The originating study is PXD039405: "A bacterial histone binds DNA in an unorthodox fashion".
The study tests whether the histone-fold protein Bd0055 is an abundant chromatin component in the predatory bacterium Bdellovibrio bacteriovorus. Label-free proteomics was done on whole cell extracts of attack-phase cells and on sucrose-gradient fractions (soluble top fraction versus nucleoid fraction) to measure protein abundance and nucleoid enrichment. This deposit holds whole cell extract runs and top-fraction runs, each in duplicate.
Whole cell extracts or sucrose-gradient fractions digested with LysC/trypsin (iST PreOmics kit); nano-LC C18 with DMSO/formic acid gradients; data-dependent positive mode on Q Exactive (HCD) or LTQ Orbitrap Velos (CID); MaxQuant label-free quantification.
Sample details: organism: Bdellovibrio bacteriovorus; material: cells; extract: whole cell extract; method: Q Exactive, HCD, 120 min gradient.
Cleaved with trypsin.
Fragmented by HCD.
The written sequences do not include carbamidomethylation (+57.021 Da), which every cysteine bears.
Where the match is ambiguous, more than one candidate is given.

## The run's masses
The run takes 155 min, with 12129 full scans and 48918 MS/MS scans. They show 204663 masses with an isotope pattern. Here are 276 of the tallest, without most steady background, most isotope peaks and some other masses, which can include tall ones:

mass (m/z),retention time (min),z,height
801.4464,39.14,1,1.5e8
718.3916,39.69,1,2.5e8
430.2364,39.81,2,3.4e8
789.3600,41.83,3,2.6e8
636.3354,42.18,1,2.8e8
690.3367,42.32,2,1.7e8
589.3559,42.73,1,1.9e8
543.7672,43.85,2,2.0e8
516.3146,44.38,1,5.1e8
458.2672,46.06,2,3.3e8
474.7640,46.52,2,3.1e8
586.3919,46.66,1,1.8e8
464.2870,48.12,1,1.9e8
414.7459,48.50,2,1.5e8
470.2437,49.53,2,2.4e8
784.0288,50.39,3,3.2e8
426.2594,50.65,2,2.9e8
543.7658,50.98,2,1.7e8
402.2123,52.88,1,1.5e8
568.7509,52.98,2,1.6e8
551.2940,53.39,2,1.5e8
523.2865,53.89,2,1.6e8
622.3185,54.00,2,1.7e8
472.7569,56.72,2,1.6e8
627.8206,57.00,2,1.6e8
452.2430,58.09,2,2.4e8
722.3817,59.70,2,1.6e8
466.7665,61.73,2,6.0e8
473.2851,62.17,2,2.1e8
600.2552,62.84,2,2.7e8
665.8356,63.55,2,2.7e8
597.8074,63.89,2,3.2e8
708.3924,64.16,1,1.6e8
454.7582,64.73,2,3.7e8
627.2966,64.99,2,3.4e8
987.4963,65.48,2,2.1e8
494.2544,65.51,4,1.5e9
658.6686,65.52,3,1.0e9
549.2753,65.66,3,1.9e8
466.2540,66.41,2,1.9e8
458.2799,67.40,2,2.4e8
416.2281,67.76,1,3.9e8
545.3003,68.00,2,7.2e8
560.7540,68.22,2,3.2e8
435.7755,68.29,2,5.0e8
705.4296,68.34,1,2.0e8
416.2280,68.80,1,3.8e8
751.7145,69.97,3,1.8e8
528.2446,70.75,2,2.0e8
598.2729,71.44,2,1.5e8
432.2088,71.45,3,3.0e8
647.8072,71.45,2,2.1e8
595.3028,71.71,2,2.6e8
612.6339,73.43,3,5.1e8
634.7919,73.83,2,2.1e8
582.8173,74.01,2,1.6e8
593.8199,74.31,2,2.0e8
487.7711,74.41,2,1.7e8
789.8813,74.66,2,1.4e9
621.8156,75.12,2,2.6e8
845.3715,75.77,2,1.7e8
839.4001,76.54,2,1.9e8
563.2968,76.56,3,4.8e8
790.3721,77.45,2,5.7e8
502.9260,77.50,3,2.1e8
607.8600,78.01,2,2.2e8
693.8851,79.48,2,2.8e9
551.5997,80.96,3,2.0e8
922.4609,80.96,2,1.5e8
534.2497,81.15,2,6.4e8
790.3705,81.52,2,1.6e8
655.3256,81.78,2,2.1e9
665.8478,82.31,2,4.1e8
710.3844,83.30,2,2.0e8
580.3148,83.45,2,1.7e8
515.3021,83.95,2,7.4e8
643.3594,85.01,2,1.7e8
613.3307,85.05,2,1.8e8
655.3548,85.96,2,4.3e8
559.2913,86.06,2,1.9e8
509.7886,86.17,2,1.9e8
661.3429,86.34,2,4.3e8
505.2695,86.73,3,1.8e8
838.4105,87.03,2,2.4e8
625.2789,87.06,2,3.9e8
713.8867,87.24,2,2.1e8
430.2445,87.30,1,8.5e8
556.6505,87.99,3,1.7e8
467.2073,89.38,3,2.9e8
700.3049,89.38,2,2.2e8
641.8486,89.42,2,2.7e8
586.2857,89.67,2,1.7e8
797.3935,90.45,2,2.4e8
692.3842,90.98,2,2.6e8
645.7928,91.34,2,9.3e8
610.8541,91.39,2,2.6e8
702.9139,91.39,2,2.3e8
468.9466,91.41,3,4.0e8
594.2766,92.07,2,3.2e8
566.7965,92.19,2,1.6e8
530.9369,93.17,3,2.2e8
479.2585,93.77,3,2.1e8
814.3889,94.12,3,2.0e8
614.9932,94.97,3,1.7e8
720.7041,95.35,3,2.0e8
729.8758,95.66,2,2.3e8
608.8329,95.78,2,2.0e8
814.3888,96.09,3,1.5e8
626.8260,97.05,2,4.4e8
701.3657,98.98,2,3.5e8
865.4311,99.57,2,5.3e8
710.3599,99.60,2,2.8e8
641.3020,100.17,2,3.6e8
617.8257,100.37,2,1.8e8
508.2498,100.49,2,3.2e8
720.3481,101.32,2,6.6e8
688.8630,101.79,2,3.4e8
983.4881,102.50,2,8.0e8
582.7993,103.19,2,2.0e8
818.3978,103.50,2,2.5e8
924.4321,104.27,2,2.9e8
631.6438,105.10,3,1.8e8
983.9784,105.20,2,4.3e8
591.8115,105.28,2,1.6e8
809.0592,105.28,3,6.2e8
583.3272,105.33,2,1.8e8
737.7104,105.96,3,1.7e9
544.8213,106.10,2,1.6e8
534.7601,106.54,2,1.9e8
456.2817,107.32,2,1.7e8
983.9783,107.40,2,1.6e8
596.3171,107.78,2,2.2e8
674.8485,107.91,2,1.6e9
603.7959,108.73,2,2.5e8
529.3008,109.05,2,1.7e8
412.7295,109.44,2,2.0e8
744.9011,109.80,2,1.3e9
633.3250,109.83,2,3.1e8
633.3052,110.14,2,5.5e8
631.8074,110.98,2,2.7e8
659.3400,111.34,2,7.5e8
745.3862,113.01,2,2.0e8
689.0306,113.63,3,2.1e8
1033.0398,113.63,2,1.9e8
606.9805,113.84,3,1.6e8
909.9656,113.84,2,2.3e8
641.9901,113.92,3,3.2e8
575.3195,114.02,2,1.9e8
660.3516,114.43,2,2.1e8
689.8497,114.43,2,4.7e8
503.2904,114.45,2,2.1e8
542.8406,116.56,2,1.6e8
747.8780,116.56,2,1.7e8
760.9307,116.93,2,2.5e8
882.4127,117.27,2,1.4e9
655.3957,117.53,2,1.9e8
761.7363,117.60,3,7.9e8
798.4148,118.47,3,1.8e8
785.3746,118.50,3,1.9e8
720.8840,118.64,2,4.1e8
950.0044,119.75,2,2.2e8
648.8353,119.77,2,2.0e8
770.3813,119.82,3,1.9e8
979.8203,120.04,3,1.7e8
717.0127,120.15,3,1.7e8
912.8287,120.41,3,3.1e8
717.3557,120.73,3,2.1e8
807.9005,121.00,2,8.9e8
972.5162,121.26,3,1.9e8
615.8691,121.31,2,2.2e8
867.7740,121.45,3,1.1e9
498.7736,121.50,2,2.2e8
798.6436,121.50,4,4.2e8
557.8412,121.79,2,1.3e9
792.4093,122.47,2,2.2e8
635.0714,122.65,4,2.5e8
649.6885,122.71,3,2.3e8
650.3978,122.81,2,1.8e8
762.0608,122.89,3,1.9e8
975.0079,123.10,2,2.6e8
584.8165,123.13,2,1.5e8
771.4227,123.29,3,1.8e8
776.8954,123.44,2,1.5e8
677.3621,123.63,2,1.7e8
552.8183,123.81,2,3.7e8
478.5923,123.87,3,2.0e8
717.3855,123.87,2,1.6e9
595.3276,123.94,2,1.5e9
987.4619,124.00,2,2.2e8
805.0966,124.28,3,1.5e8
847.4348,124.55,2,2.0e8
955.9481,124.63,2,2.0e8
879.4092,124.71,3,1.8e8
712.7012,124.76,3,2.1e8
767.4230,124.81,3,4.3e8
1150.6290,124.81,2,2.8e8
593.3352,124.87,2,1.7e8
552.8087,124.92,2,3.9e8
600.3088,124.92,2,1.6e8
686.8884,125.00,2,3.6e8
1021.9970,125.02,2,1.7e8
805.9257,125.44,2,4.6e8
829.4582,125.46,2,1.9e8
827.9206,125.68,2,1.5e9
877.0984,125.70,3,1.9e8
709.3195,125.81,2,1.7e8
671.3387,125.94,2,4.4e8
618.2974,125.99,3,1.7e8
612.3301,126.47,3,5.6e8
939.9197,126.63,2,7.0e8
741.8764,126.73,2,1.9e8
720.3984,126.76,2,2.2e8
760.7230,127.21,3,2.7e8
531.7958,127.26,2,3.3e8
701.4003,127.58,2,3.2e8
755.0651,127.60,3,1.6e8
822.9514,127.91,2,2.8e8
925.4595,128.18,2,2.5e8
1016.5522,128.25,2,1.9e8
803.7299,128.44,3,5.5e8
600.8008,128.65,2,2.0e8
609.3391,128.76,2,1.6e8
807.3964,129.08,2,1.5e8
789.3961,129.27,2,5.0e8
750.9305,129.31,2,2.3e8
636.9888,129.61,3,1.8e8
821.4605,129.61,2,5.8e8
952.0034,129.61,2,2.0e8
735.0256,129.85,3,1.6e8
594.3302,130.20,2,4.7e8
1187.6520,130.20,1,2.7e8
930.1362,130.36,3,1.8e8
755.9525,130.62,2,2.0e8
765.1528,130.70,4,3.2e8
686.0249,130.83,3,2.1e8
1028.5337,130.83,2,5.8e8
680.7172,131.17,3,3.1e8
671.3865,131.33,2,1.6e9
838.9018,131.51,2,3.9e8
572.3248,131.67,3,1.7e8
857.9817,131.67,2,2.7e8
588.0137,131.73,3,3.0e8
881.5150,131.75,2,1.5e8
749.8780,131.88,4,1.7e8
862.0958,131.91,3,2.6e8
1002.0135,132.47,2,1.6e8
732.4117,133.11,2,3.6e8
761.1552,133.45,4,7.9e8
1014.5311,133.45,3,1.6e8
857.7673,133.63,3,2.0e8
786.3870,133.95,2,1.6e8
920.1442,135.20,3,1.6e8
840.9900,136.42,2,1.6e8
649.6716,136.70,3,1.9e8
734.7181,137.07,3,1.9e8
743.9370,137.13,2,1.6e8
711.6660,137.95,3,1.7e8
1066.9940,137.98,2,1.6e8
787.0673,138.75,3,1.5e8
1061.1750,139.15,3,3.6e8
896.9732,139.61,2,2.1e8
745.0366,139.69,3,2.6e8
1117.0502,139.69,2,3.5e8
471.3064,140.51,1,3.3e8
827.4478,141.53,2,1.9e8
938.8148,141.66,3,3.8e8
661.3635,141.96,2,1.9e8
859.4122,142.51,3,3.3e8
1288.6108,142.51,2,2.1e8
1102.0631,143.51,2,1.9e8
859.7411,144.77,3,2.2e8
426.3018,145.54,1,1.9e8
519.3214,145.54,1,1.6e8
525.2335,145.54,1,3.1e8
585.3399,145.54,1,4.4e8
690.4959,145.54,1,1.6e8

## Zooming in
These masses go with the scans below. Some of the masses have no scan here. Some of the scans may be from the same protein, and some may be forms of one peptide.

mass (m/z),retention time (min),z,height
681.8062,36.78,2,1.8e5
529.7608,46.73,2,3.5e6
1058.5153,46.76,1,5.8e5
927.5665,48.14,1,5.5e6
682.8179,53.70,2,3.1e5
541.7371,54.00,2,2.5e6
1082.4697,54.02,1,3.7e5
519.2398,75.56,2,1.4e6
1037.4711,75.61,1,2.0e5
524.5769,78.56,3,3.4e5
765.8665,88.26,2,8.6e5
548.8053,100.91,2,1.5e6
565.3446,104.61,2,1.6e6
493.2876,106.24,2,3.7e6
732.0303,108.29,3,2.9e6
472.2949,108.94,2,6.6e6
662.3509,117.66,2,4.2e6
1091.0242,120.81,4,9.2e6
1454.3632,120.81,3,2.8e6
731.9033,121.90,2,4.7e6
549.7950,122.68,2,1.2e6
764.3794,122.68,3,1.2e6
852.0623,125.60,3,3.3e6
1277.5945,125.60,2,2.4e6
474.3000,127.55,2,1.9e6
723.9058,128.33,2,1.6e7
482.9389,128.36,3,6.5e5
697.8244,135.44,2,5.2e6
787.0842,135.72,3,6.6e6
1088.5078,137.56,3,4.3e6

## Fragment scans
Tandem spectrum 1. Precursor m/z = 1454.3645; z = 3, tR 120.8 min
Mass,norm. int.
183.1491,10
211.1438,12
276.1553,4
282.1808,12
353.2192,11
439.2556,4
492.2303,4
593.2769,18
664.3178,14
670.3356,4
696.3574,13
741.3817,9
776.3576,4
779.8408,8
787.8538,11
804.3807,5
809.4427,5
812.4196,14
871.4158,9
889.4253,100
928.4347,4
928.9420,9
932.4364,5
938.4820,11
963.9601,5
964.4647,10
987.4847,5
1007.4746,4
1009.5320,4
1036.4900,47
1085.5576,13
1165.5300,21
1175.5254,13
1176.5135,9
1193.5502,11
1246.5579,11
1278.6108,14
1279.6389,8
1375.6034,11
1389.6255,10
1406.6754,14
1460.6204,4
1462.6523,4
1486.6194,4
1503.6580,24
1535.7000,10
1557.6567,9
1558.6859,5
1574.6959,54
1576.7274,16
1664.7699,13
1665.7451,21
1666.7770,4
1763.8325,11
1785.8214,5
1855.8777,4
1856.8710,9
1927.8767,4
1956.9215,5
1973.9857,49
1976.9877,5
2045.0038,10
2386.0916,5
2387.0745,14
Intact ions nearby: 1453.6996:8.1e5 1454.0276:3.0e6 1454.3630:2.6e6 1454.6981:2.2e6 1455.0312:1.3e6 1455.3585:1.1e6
Suggested sequence: NPQQQAHQNEAEQAPLAASTEAAPIVEEQLEFPQATTDEK via the M+2 peak
Reliability: 99%
Matched peaks: 183.15 PL-CO internal | 211.14 PL internal | 276.16 y2 | 282.18 APL internal | 353.22 APLA internal | 439.26 PIVE internal | 492.23 y4 | 593.28 y5 | 664.32 y6 | 696.36 PIVEEQ internal | 787.85 b14^2+ | 804.38 b7 | 871.42 y8-H2O | 889.43 y8 | 928.43 b17^2+ | 928.94 b17^2+ iso1 | 932.44 b8 | 963.96 b18^2+ | 964.46 b18^2+ iso1 | 987.48 y17^2+ | 1007.47 b19^2+ | 1036.49 y9 | 1165.53 y10 | 1175.53 b10 | 1193.55 b23^2+ | 1246.56 b11 | 1278.61 y11 | 1375.60 b12 | 1389.63 y12-NH3 | 1406.68 y12 | 1486.62 b13-NH3 | 1503.66 b13 | 1535.70 y13 | 1557.66 b14-NH3 | 1574.70 b14 | 1664.77 y14 | 1763.83 y15 | 1855.88 b17 | 1856.87 b17 iso1 | 1956.92 y17-NH3 | 1973.99 y17 | 2045.00 y18 | 2386.09 b23

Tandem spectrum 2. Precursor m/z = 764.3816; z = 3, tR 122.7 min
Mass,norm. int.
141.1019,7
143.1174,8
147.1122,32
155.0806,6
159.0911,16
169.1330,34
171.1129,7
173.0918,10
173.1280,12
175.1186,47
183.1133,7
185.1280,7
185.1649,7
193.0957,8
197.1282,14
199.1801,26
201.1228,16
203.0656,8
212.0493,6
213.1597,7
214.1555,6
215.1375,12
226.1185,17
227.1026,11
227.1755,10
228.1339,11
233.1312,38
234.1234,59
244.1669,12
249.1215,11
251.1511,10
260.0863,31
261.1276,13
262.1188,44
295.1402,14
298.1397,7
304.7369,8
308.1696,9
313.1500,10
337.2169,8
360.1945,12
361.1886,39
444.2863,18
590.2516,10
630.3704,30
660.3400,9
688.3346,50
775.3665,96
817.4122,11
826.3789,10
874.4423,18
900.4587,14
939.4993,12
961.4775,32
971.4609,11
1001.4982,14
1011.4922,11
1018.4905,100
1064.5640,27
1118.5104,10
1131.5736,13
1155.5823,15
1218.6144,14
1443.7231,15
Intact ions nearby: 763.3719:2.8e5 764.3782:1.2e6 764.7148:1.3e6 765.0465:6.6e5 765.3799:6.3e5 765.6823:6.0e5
Suggested sequence: NFVSATLDPQSLGSVSGNINDR
Reliability: 99%
Matched peaks: 143.12 LG-CO internal | 155.08 AT-H2O internal | 171.11 LG internal | 173.09 AT internal | 173.13 SL-CO internal | 175.12 y1 | 183.11 SL-H2O internal | 197.13 TL-H2O internal | 201.12 SL internal | 215.14 TL internal | 226.12 PQ internal | 228.13 NI internal | 234.12 a2 | 262.12 b2 | 295.14 PQS-H2O internal | 313.15 PQS internal | 361.19 b3 | 688.33 y6 | 775.37 y7 | 874.44 y8 | 961.48 y9 | 1018.49 y10 | 1131.57 y11 | 1218.61 y12 | 1443.72 y14

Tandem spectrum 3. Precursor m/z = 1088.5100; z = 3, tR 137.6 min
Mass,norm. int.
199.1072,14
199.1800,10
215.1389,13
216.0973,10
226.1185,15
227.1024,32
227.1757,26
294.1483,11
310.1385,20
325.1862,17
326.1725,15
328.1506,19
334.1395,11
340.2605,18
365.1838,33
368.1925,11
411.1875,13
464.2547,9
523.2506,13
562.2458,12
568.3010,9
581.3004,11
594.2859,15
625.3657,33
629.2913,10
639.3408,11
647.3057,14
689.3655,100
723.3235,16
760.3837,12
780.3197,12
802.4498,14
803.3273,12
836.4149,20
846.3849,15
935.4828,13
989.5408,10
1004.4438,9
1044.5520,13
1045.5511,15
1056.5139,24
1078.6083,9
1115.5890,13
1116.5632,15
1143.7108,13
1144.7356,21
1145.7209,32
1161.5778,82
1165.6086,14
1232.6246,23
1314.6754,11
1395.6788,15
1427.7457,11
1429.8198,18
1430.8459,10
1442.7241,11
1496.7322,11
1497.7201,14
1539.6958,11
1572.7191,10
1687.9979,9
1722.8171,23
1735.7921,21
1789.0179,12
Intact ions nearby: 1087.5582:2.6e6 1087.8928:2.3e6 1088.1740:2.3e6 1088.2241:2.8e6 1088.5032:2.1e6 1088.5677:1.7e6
Suggested sequence: ELADFALGESQTNYPETYAPEVLEAFDNK via the M+2 peak
Reliability: 90%
Matched peaks: 215.14 a2 | 310.14 PET-H2O internal | 326.17 PEV internal | 328.15 PET internal | 334.14 ADF internal | 411.19 b4-H2O | 523.25 y4 | 568.30 PEVLE internal | 581.30 y10^2+ | 594.29 y5 | 629.29 b6-H2O | 647.31 b6 | 723.32 y6 | 760.38 b7 | 836.41 y7 | 935.48 y8 | 1161.58 y10 | 1232.62 y11 | 1395.68 y12 | 1496.73 y13 | 1539.70 b14 | 1722.82 y15

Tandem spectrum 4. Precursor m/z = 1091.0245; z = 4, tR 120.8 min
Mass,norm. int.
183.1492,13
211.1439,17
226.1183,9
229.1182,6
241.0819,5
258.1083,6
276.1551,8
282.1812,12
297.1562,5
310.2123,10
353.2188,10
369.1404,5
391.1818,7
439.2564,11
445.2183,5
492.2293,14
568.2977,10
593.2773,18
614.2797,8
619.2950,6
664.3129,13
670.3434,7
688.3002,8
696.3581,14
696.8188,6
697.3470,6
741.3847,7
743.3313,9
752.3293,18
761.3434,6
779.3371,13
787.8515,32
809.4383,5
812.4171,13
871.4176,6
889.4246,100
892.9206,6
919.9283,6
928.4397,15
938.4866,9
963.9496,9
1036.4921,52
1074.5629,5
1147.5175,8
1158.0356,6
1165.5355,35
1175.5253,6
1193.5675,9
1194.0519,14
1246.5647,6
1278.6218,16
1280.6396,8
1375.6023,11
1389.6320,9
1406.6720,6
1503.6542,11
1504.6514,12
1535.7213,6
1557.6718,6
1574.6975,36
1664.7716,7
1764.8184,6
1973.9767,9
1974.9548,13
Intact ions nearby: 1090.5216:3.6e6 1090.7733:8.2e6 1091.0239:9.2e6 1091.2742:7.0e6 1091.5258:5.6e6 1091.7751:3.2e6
Suggested sequence: NPQQQAHQNEAEQAPLAASTEAAPIVEEQLEFPQATTDEK via the M+2 peak
Reliability: 99%
Matched peaks: 183.15 PL-CO internal | 211.14 PL internal | 226.12 PQ internal | 229.12 VE internal | 258.11 EQ internal | 276.16 y2 | 282.18 APL internal | 297.16 QAP internal | 310.21 PIV internal | 353.22 APLA internal | 391.18 y3 | 439.26 PIVE internal | 445.22 y8^2+ | 492.23 y4 | 568.30 PIVEE internal | 593.28 y5 | 614.28 PQATTD internal | 664.31 y6 | 688.30 b12^2+ | 696.36 PIVEEQ internal | 743.33 b13-H2O^2+ | 752.33 b13^2+ | 779.34 b14-NH3^2+ | 787.85 b14^2+ | 871.42 y8-H2O | 889.42 y8 | 892.92 b16^2+ | 919.93 b17-NH3^2+ | 928.44 b17^2+ | 963.95 b18^2+ | 1036.49 y9 | 1147.52 y10-H2O | 1158.04 b22^2+ | 1165.54 y10 | 1175.53 b10 | 1193.57 b23^2+ | 1246.56 b11 | 1278.62 y11 | 1375.60 b12 | 1406.67 y12 | 1503.65 b13 | 1504.65 b13 iso1 | 1535.72 y13 | 1557.67 b14-NH3 | 1574.70 b14 | 1664.77 y14 | 1973.98 y17

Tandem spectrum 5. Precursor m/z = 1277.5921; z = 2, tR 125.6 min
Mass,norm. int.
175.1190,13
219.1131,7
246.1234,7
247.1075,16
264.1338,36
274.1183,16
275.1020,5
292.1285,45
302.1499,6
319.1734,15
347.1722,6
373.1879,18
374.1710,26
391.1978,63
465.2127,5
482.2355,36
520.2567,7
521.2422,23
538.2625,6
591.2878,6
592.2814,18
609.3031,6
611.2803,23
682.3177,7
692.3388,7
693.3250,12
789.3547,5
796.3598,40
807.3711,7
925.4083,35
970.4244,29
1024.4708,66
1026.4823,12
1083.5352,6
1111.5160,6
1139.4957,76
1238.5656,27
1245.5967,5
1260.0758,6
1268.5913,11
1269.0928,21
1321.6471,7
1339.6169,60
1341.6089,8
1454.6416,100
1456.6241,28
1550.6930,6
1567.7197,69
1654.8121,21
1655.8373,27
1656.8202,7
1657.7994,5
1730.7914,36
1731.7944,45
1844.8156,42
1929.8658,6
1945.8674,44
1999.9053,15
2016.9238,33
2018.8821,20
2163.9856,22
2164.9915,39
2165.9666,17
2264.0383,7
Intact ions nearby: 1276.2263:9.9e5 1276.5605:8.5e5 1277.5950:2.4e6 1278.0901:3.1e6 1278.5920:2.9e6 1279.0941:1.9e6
Suggested sequence: QYVFATNYIDTVDVENAEYGSR
Reliability: 99%
Matched peaks: 175.12 y1 | 219.11 FA internal | 264.13 a2 | 274.12 b2-H2O | 275.10 b2-NH3 | 292.13 b2 | 302.15 y3-NH3 | 319.17 y3 | 373.19 b3-H2O | 374.17 b3-NH3 | 391.20 b3 | 465.21 y4-NH3 | 482.24 y4 | 520.26 b4-H2O | 521.24 b4-NH3 | 538.26 b4 | 591.29 b5-H2O | 592.28 b5-NH3 | 609.30 b5 | 611.28 y5 | 682.32 y6 | 692.34 b6-H2O | 693.33 b6-NH3 | 796.36 y7 | 807.37 b7-NH3 | 925.41 y8 | 970.42 b8-NH3 | 1024.47 y9 | 1139.50 y10 | 1238.57 y11 | 1268.59 precursor-H2O^2+ | 1269.09 precursor-NH3^2+ | 1339.62 y12 | 1454.64 y13 | 1550.69 y14-NH3 | 1567.72 y14 | 1730.79 y15 | 1731.79 y15 iso1 | 1844.82 y16 | 1945.87 y17 | 1999.91 y18-NH3 | 2016.92 y18 | 2163.99 y19 | 2164.99 y19 iso1

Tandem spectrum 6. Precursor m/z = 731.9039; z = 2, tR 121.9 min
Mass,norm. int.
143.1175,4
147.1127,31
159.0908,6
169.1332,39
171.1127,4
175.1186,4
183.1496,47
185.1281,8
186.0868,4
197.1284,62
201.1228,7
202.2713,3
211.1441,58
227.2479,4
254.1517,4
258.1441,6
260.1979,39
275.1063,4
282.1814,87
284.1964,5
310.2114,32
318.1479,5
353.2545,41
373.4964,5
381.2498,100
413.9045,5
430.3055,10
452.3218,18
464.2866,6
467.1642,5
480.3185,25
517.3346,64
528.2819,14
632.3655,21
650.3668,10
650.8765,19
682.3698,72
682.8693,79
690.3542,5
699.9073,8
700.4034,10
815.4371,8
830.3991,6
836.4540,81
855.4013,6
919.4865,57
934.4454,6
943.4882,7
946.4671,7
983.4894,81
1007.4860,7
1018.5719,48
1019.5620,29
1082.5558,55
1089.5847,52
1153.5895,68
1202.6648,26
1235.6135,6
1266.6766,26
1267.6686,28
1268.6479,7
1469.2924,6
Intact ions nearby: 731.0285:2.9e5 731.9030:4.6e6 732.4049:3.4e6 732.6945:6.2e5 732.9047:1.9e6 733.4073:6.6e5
Suggested sequence: VPLAVM(+15.99)GFDSGILK
Reliability: 99%
Matched peaks: 143.12 AV-CO internal | 147.11 y1 | 169.13 a2 | 171.11 AV internal | 183.15 PL-CO internal | 185.13 LA internal | 197.13 b2 | 211.14 PL internal | 258.14 SGI internal | 260.20 y2 | 282.18 PLA internal | 284.20 LAV internal | 310.21 b3 | 318.15 AVM(+15.99) internal | 353.25 a4 | 381.25 b4 | 430.31 y4 | 452.32 a5 | 480.32 b5 | 517.33 y5 | 528.28 PLAVM(+15.99) internal | 632.37 y6 | 650.37 y13-CH4SO^2+ | 682.37 y13^2+ | 682.87 y13^2+ iso1 | 699.91 precursor-CH4SO^2+ | 700.40 precursor-CH4SO^2+ iso1 | 836.45 y8 | 919.49 y9-CH4SO | 946.47 b9 | 983.49 y9 | 1082.56 y10 | 1153.59 y11 | 1266.68 y12

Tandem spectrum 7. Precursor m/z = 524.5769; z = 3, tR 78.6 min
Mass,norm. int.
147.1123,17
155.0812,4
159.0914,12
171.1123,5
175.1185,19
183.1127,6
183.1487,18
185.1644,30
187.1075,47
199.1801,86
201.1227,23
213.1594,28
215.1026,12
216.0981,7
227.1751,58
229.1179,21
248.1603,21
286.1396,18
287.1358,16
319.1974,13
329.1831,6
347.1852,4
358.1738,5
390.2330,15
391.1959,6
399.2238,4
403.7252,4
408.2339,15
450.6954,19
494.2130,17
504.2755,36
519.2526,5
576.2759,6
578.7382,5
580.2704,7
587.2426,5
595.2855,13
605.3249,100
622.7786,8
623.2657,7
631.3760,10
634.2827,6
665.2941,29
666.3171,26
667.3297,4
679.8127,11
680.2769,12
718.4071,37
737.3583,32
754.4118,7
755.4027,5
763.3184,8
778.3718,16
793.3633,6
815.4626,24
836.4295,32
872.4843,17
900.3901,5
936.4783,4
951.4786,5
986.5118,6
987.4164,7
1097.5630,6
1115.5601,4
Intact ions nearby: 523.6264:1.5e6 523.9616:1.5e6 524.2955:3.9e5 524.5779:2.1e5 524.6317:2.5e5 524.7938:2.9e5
Suggested sequence: DVLAWSHEDESQR
Reliability: 99%
Matched peaks: 159.09 imm W | 175.12 y1 | 187.11 a2 | 215.10 b2 | 399.22 b4 | 450.70 y7^2+ | 494.21 y8^2+ | 519.25 y4 | 578.74 y9-NH3^2+ | 587.24 y9^2+ | 622.78 y10^2+ | 634.28 y5 | 763.32 y6 | 900.39 y7 | 987.42 y8
Probably mixed in: IIVEGANGPITNAATK (3+), giving 147.11 y1 | 227.18 b2 | 248.16 y2 | 319.20 y3 | 390.23 y4 | 504.28 y5 | 605.32 y6 | 718.41 y7 | 754.41 b8 | 815.46 y8 | 872.48 y9

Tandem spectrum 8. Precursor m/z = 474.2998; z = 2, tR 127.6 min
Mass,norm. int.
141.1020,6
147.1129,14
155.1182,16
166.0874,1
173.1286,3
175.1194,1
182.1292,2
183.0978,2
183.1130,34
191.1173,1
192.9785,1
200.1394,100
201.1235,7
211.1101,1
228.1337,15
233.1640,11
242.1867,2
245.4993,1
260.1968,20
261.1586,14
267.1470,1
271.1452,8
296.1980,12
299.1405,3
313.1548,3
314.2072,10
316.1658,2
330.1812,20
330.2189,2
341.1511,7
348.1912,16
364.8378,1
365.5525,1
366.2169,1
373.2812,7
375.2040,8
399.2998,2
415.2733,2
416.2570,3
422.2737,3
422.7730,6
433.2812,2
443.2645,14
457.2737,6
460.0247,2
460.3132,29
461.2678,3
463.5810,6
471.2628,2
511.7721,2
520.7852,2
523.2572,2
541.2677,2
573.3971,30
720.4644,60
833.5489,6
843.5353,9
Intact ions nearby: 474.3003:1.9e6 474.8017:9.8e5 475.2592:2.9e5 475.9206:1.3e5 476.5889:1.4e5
Suggested sequence: NLFLSLLK
Reliability: 99%
Matched peaks: 147.11 y1 | 173.13 LS-CO internal | 183.11 LS-H2O internal | 200.14 a2 | 201.12 LS internal | 211.11 b2-NH3 | 228.13 b2 | 233.16 LF-CO internal | 242.19 y2-H2O | 260.20 y2 | 261.16 LF internal | 296.20 LSL-H2O internal | 314.21 LSL internal | 330.18 FLS-H2O internal | 348.19 FLS internal | 373.28 y3 | 375.20 b3 | 460.31 y4 | 471.26 b4-NH3 | 573.40 y5 | 720.46 y6 | 833.55 y7

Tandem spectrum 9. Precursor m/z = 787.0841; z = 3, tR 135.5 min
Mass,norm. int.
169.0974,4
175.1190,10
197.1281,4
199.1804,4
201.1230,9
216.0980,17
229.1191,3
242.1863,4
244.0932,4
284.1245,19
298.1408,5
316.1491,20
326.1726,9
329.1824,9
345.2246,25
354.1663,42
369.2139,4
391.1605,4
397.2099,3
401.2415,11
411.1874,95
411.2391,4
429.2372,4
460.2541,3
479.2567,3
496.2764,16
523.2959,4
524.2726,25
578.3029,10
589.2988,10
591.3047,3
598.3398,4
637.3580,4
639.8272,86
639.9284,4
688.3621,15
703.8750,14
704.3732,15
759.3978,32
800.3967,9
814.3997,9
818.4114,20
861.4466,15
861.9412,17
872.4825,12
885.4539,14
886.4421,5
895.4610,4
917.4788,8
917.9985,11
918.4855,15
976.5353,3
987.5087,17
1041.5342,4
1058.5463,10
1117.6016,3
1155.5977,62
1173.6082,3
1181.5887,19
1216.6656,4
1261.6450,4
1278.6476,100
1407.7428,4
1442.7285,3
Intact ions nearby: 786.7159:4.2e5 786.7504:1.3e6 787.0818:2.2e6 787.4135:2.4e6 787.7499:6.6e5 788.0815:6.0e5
Suggested sequence: SQLVDQFVSSLPADIAVEDGIR
Reliability: 90%
Matched peaks: 175.12 y1 | 216.10 b2 | 284.12 PAD internal | 329.18 b3 | 345.22 y3 | 369.21 SLPA internal | 391.16 DQF internal | 397.21 LPAD internal | 460.25 y4 | 578.30 y11^2+ | 589.30 y5 | 688.36 y6 | 759.40 y7 | 800.40 b7-H2O | 818.41 b7 | 872.48 y8 | 917.48 b8 | 987.51 y9 | 1058.55 y10 | 1155.60 y11

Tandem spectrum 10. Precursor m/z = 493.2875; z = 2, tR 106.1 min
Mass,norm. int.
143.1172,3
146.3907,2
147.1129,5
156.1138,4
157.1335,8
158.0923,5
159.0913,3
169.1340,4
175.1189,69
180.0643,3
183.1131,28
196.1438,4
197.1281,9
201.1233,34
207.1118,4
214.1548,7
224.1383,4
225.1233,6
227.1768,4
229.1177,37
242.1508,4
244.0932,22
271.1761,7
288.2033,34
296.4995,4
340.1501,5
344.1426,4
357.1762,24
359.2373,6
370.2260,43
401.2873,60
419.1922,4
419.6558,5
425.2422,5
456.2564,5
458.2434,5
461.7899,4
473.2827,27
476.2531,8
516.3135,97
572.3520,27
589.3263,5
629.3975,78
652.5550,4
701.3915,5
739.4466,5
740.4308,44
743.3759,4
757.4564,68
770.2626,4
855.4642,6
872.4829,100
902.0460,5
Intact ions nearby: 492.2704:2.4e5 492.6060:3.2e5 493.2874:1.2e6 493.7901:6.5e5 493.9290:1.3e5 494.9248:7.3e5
Suggested sequence: EVQDLIIR
Reliability: 70%
Next best: EVQLDIIR 25%
Two adjacent residues could be the other way round.
Matched peaks under the best match: 158.09 y1-NH3 | 175.12 y1 | 201.12 a2 | 227.18 LI internal | 229.12 b2 | 244.09 QD internal | 271.18 y2-NH3 | 288.20 y2 | 340.15 b3-NH3 | 357.18 b3 | 370.23 y6-H2O^2+ | 401.29 y3 | 629.40 y5 | 739.45 y6-H2O | 740.43 y6-NH3 | 757.46 y6

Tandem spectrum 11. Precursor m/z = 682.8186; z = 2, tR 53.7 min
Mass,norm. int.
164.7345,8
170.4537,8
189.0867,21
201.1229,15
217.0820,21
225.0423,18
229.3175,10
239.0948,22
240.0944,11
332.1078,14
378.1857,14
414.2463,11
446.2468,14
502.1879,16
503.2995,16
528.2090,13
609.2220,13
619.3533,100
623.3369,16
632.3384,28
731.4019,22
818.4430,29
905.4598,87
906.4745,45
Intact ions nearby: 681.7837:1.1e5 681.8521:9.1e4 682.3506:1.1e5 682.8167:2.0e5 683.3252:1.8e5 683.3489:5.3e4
Suggested sequence: SEDQSSVESLQR
Reliability: 99%
Matched peaks: 189.09 a2 | 201.12 SL internal | 217.08 b2 | 332.11 b3 | 503.30 y4 | 632.34 y5 | 731.40 y6 | 818.44 y7 | 905.46 y8

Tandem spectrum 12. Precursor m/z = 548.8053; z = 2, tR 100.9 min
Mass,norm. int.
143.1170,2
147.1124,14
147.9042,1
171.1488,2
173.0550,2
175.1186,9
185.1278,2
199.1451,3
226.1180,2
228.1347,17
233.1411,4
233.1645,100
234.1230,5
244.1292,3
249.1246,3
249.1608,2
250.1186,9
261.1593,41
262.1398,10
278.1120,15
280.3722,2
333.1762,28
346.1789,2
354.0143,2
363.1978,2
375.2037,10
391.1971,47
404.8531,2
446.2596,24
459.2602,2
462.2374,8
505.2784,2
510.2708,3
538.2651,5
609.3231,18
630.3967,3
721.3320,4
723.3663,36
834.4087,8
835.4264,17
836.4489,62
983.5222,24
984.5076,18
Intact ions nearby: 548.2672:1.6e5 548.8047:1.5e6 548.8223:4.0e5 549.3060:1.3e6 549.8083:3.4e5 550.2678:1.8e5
Suggested sequence: IFINYIADK
Reliability: 99%
Matched peaks: 147.11 y1 | 185.13 IA internal | 228.13 IN internal | 233.16 a2 | 244.13 y2-H2O | 250.12 NY-CO internal | 261.16 b2 | 262.14 y2 | 278.11 NY internal | 333.18 y3 | 375.20 FIN internal | 391.20 INY internal | 446.26 y4 | 462.24 NYIA internal | 538.27 FINY internal | 609.32 y5 | 723.37 y6 | 836.45 y7 | 983.52 y8

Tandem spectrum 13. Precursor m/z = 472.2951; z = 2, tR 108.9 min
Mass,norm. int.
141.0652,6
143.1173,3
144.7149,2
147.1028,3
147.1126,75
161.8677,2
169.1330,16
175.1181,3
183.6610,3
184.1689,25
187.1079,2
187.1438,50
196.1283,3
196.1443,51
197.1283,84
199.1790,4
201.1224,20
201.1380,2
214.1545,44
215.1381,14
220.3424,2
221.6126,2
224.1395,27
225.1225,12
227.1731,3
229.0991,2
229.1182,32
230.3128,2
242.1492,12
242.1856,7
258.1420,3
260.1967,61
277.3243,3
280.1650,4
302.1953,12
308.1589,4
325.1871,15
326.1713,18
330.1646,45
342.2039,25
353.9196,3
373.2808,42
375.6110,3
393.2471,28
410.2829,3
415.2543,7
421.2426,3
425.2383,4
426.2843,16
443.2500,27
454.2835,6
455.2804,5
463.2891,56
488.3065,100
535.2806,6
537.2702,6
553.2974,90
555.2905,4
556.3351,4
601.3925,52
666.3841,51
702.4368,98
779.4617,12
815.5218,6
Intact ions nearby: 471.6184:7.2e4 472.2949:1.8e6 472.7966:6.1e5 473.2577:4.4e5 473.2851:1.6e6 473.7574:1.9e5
Suggested sequence: QLTIDLLK
Reliability: 99%
Matched peaks: 147.11 y1 | 187.14 LT-CO internal | 197.13 LT-H2O internal | 199.18 LL-CO internal | 201.12 ID-CO internal | 214.15 a2 | 215.14 LT internal | 224.14 b2-H2O | 225.12 b2-NH3 | 227.17 LL internal | 229.12 ID internal | 242.15 b2 | 242.19 y2-H2O | 260.20 y2 | 325.19 b3-H2O | 326.17 b3-NH3 | 330.16 TID internal | 342.20 IDL internal | 373.28 y3 | 443.25 LTID internal | 463.29 precursor-H2O^2+ | 488.31 y4 | 553.30 b5-H2O | 601.39 y5 | 666.38 b6-H2O | 702.44 y6 | 779.46 b7-H2O | 815.52 y7

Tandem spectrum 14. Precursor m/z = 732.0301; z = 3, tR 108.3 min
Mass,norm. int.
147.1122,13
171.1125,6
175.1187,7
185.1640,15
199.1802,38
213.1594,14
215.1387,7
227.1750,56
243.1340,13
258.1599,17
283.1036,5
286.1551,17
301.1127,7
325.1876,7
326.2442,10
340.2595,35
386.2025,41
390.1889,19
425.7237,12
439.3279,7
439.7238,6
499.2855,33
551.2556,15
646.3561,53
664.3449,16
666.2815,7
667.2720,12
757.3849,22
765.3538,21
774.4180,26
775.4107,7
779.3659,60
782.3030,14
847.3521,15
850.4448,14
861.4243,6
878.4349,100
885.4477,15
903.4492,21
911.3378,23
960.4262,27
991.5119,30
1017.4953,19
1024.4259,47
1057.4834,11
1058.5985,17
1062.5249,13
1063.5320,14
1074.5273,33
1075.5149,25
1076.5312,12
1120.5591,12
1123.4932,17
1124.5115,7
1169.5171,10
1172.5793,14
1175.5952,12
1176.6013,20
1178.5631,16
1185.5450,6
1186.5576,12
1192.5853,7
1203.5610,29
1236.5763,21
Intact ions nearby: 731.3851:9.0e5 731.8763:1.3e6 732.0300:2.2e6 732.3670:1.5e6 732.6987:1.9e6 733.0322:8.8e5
Suggested sequence: unidentified

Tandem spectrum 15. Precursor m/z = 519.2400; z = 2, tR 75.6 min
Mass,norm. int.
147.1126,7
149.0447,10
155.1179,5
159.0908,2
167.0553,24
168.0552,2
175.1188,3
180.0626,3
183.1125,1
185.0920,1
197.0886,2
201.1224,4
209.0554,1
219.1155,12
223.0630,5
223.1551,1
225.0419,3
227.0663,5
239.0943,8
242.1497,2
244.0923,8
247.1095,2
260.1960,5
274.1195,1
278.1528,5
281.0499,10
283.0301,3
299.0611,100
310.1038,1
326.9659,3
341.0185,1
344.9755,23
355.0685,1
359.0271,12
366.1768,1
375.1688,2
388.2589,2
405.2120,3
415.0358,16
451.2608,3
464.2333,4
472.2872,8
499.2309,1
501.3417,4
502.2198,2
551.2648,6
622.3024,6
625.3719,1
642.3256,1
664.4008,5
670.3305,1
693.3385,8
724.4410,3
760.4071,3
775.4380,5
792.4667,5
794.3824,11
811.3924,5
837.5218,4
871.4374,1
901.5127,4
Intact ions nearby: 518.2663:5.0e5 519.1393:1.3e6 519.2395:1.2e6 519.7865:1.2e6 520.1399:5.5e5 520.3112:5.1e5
Suggested sequence: DQTAASWMK
Reliability: 99%
Matched peaks: 147.11 y1 | 159.09 imm W | 227.07 b2-NH3 | 244.09 b2 | 278.15 y2 | 464.23 y3 | 551.26 y4 | 622.30 y5 | 693.34 y6 | 794.38 y7

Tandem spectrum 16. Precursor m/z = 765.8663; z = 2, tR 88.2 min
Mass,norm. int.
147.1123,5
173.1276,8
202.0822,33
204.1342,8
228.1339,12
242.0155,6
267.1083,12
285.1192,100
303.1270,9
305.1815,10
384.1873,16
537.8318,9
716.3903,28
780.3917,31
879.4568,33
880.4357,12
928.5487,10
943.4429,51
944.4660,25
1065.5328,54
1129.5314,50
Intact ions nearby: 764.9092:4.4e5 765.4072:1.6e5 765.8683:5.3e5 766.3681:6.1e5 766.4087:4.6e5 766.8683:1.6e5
Suggested sequence: NSTVWYSQM(+15.99)LTGK
Reliability: 99%
Matched peaks: 147.11 y1 | 202.08 b2 | 204.13 y2 | 285.12 b3-H2O | 303.13 b3 | 305.18 y3 | 384.19 b4-H2O | 716.39 y7-CH4SO | 780.39 y7 | 879.46 y8-CH4SO | 943.44 y8 | 1065.53 y9-CH4SO | 1129.53 y9

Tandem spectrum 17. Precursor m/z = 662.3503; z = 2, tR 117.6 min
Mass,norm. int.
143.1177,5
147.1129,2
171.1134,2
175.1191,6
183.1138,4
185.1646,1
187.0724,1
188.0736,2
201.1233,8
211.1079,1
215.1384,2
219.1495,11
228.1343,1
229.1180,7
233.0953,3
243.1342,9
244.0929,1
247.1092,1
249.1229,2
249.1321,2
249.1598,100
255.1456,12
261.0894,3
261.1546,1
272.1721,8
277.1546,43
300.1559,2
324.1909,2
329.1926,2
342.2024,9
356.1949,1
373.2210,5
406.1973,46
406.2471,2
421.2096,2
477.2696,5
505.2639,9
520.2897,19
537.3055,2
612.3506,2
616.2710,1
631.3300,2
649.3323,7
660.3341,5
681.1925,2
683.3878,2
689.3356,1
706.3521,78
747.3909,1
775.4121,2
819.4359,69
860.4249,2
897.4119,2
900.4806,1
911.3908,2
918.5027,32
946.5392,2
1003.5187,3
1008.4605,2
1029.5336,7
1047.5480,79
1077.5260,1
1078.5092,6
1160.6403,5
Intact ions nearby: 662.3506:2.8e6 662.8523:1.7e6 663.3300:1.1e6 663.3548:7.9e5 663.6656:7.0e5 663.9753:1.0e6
Suggested sequence: YIEVIGEFTPR
Reliability: 99%
Matched peaks: 143.12 IG-CO internal | 171.11 IG internal | 175.12 y1 | 187.07 GE internal | 201.12 EV-CO internal | 211.11 EV-H2O internal | 215.14 IE-CO internal | 229.12 EV internal | 243.13 IE internal | 249.12 FT internal | 249.16 a2 | 255.15 y2-NH3 | 272.17 y2 | 277.15 b2 | 300.16 IGE internal | 324.19 IEV-H2O internal | 342.20 IEV internal | 356.19 y3-NH3 | 373.22 y3 | 406.20 b3 | 477.27 a4 | 505.26 b4 | 520.29 y4 | 649.33 y5 | 706.35 y6 | 819.44 y7 | 918.50 y8 | 1029.53 y9-H2O | 1047.55 y9 | 1160.64 y10

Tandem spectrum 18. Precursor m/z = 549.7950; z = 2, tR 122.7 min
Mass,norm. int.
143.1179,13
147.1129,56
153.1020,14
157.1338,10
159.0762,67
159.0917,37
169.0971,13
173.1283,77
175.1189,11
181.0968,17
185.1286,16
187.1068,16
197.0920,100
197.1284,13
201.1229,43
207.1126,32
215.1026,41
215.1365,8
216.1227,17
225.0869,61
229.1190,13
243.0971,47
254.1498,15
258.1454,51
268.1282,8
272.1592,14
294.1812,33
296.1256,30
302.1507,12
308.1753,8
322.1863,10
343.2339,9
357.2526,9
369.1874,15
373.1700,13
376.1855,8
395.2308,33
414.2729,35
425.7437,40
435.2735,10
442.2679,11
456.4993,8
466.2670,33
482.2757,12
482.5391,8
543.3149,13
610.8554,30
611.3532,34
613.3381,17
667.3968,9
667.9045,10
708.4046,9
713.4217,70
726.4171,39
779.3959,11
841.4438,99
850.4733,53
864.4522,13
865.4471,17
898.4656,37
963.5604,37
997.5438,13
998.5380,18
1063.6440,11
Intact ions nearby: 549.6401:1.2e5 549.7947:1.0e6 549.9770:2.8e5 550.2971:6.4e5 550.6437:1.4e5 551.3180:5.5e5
Suggested sequence: TGVDLFATFK
Reliability: 99%
Matched peaks: 147.11 y1 | 159.08 b2 | 258.15 b3 | 294.18 y2 | 373.17 b4 | 376.19 DLF internal | 395.23 y3 | 466.27 y4 | 613.34 y5 | 708.40 y6-H2O | 726.42 y6 | 841.44 y7 | 997.54 y9

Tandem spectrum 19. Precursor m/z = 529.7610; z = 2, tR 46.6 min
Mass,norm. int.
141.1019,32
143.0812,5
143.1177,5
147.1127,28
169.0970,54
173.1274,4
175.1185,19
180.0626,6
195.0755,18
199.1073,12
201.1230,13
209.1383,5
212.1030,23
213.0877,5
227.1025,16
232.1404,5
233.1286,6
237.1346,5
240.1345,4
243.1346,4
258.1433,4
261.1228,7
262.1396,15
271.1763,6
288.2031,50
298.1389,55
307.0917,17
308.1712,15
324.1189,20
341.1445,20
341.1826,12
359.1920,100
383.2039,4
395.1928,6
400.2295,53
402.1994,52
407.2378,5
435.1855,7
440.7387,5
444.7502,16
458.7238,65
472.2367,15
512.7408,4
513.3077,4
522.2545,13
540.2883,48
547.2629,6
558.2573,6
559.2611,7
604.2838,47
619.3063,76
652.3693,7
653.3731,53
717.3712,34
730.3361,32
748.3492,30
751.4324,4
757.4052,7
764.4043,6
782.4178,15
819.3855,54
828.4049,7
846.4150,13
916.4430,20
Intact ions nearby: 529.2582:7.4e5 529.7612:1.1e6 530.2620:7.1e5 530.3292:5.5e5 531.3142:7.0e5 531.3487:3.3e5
Suggested sequence: AAPAEPYPDK
Reliability: 99%
Matched peaks: 143.08 b2 | 147.11 y1 | 240.13 b3 | 262.14 y2 | 298.14 PAE internal | 341.18 y3-H2O | 359.19 y3 | 395.19 PAEP internal | 458.72 y8^2+ | 522.25 y4 | 558.26 PAEPY internal | 619.31 y5 | 730.34 y6-H2O | 748.35 y6 | 819.39 y7 | 916.44 y8
Probably mixed in: AVHVLYTQK (2+), giving 308.17 b3 | 407.24 b4 | 652.37 y5 | 751.43 y6

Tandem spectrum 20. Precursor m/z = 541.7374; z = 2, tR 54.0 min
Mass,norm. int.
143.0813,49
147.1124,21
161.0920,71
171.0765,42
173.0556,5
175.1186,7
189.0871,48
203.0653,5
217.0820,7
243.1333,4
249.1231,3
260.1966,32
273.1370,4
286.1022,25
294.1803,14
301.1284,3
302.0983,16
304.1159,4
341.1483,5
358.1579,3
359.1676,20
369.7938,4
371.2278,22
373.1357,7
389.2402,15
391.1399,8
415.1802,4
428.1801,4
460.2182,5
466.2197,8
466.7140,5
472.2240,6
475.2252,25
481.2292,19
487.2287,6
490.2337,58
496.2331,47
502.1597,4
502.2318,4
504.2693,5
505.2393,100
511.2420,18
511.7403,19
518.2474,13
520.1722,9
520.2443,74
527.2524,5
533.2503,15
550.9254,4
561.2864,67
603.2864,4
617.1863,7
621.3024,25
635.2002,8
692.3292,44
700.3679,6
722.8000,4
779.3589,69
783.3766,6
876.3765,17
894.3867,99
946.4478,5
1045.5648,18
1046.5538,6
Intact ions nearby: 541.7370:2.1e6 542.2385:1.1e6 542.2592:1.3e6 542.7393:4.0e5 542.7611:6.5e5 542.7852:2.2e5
Suggested sequence: STDSMGDELK
Reliability: 99%
Matched peaks: 147.11 y1 | 161.09 a2 | 171.08 b2-H2O | 173.06 GD internal | 189.09 b2 | 203.07 DS internal | 217.08 TD internal | 243.13 EL internal | 260.20 y2 | 286.10 b3-H2O | 302.10 GDE internal | 304.12 b3 | 358.16 DEL internal | 371.23 y3-H2O | 373.14 b4-H2O | 389.24 y3 | 391.14 b4 | 415.18 GDEL internal | 504.27 y4 | 561.29 y5 | 692.33 y6 | 779.36 y7 | 876.38 y8-H2O | 894.39 y8

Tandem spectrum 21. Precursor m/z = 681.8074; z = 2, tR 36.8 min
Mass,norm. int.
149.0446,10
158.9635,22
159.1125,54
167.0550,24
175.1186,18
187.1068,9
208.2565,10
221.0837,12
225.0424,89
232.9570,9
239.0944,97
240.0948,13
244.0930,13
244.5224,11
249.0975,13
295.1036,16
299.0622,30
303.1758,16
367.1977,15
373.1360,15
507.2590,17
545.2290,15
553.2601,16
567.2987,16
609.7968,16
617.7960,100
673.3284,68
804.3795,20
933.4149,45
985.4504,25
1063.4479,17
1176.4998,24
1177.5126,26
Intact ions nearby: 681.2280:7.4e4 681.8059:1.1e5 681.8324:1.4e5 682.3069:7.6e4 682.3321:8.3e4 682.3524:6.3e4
Suggested sequence: SVNEENCQVQR
Reliability: 99%
Matched peaks: 159.11 a2 | 175.12 y1 | 187.11 b2 | 303.18 y2 | 373.14 NEE internal | 804.38 y6 | 933.41 y7 | 1176.50 y9 | 1177.51 y9 iso1

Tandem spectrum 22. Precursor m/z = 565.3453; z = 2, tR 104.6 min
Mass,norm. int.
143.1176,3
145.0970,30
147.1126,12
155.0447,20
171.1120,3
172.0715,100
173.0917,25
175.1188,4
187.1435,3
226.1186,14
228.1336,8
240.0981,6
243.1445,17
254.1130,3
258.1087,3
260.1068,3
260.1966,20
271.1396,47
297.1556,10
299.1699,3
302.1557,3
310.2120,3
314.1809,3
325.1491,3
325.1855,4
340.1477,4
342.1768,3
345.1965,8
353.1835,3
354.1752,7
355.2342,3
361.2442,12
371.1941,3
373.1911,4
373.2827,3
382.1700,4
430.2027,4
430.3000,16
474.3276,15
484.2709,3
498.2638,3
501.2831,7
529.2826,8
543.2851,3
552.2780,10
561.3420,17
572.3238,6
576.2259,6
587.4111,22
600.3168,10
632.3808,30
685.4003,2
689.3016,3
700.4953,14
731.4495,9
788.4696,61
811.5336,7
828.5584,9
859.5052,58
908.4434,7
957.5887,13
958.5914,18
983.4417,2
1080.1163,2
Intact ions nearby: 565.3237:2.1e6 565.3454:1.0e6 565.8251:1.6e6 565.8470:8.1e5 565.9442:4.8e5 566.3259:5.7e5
Suggested sequence: TAEQIILTLK
Reliability: 99%
Matched peaks: 145.10 a2 | 147.11 y1 | 173.09 b2 | 260.20 y2 | 353.18 EQI-H2O internal | 355.23 QII internal | 361.24 y3 | 371.19 EQI internal | 474.33 y4 | 587.41 y5 | 700.50 y6 | 811.53 y7-NH3 | 828.56 y7 | 957.59 y8
Probably mixed in: GNVAGVAMGLIK (2+), giving 172.07 b2 | 271.14 b3 | 342.18 b4 | 373.28 y3 | 430.30 y4 | 498.26 b6 | 561.34 y5 | 632.38 y6 | 731.45 y7 | 788.47 y8 | 859.51 y9

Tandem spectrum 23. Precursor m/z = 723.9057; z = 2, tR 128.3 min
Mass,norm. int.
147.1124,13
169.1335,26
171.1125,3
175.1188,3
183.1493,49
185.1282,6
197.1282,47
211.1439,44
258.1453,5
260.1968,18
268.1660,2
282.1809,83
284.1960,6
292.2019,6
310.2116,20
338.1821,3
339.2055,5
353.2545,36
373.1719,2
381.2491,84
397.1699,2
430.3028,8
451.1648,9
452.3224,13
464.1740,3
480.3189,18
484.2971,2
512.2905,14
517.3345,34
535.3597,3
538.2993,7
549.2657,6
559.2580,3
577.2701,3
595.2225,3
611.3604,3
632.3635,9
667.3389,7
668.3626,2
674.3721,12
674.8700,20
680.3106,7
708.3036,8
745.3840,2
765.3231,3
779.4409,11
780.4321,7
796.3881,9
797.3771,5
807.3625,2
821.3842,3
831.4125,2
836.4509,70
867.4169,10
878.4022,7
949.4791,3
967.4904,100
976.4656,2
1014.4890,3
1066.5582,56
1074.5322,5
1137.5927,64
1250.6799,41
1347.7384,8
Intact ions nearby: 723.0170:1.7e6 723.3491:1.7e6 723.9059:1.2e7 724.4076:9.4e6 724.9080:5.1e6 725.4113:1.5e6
Compared with scan 6, this peptide measures about 16.00 Da lighter. Recurring here: scan 6's b4, b5, y1, y2, y4, y5, y6 and y8. Moved by the same mass, divided by the ion's charge: that scan's y9 to 967.49, y10 to 1066.56, y11 to 1137.59, y12 to 1250.68, y13^2+ to 674.37.
Suggested sequence: VPLAVMGFDSGILK
Reliability: 99%
Matched peaks: 147.11 y1 | 169.13 a2 | 171.11 AV internal | 183.15 PL-CO internal | 185.13 LA internal | 197.13 b2 | 211.14 PL internal | 258.15 SGI internal | 260.20 y2 | 282.18 PLA internal | 284.20 LAV internal | 292.20 b3-H2O | 310.21 b3 | 353.25 a4 | 373.17 DSGI internal | 381.25 b4 | 430.30 y4 | 451.16 MGFD internal | 452.32 a5 | 480.32 b5 | 512.29 PLAVM internal | 517.33 y5 | 611.36 b6 | 632.36 y6 | 674.37 y13^2+ | 674.87 y13^2+ iso1 | 836.45 y8 | 949.48 y9-H2O | 967.49 y9 | 1066.56 y10 | 1074.53 b11 | 1137.59 y11 | 1250.68 y12 | 1347.74 y13

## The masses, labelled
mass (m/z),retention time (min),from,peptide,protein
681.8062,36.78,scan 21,SVNEENCQVQR,beta-lactamase (Q6MIE8)
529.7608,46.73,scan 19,AAPAEPYPDK,beta-lactamase (Q6MIE8)
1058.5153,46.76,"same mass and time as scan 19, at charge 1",AAPAEPYPDK,beta-lactamase (Q6MIE8)
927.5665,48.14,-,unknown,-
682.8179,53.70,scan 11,SEDQSSVESLQR,histidine kinase (Q6MJE0)
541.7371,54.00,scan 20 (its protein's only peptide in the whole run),STDSMGDELK,tatB (rests on one peptide)
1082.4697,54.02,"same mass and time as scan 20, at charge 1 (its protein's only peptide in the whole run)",STDSMGDELK,tatB (rests on one peptide)
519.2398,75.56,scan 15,DQTAASWMK,beta-lactamase (Q6MIE8)
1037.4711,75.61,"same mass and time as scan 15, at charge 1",DQTAASWMK,beta-lactamase (Q6MIE8)
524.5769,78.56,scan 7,DVLAWSHEDESQR,histidine kinase (Q6MJE0)
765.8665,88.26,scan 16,NSTVWYSQM(+15.99)LTGK,beta-lactamase (Q6MIE8)
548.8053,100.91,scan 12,IFINYIADK,queF
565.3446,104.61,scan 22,TAEQIILTLK,ruvA
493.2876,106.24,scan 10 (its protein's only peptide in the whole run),EVQDLIIR (uncertain),"Methyltransferase (A0A9Q6ZNR7), if the peptide is right (rests on one peptide)"
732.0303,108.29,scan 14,unknown,-
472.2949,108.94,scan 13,QLTIDLLK,beta-lactamase (Q6MIE8)
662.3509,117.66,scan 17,YIEVIGEFTPR,queF
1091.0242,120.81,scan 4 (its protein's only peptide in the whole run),NPQQQAHQNEAEQAPLAASTEAAPIVEEQLEFPQATTDEK via the M+2 peak,tatB (rests on one peptide)
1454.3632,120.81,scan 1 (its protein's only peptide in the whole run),NPQQQAHQNEAEQAPLAASTEAAPIVEEQLEFPQATTDEK via the M+2 peak,tatB (rests on one peptide)
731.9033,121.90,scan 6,VPLAVM(+15.99)GFDSGILK,beta-lactamase (Q6MIE8)
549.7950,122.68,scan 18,TGVDLFATFK,Lipoprotein (Q6MM06)
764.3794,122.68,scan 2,NFVSATLDPQSLGSVSGNINDR,Lipoprotein (Q6MM06)
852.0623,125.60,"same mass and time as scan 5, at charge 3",QYVFATNYIDTVDVENAEYGSR,beta-lactamase (Q6MIE8)
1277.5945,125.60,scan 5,QYVFATNYIDTVDVENAEYGSR,beta-lactamase (Q6MIE8)
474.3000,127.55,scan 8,NLFLSLLK,ruvA
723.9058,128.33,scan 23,VPLAVMGFDSGILK,beta-lactamase (Q6MIE8)
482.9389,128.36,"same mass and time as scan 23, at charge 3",VPLAVMGFDSGILK,beta-lactamase (Q6MIE8)
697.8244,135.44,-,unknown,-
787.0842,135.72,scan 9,SQLVDQFVSSLPADIAVEDGIR,ruvA
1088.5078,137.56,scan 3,ELADFALGESQTNYPETYAPEVLEAFDNK via the M+2 peak,queF

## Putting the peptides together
- Scans 1, 4 and 20: 2 peptides of Putative sec-independent protein translocase protein (tatB, Q6MGQ8). These scans cover residues 42-51 and 72-111 of its 118 residues.
- Scans 2 and 18: 2 peptides of Lipoprotein (Bd1842, Q6MM06). These scans cover residues 83-114 of its 224 residues.
- Scans 3, 12 and 17: 3 peptides of NADPH-dependent 7-cyano-7-deazaguanine reductase (queF, Q6MRJ2). These scans cover residues 11-39, 69-77 and 118-128 of its 170 residues.
- Scans 5, 6, 13, 15, 16, 19, 21 and 23: 7 peptides of beta-lactamase (Bd3212, Q6MIE8). These scans cover residues 41-50, 67-77, 85-98, 119-140, 257-278 and 282-289 of its 294 residues.
- Scans 7 and 11: 2 peptides of histidine kinase (Bd2838, Q6MJE0). These scans cover residues 388-399 and 413-425 of its 572 residues.
- Scans 8, 9 and 22: 3 peptides of Holliday junction branch migration complex subunit RuvA (ruvA, Q6MKB7). These scans cover residues 71-78, 121-130 and 164-185 of its 196 residues.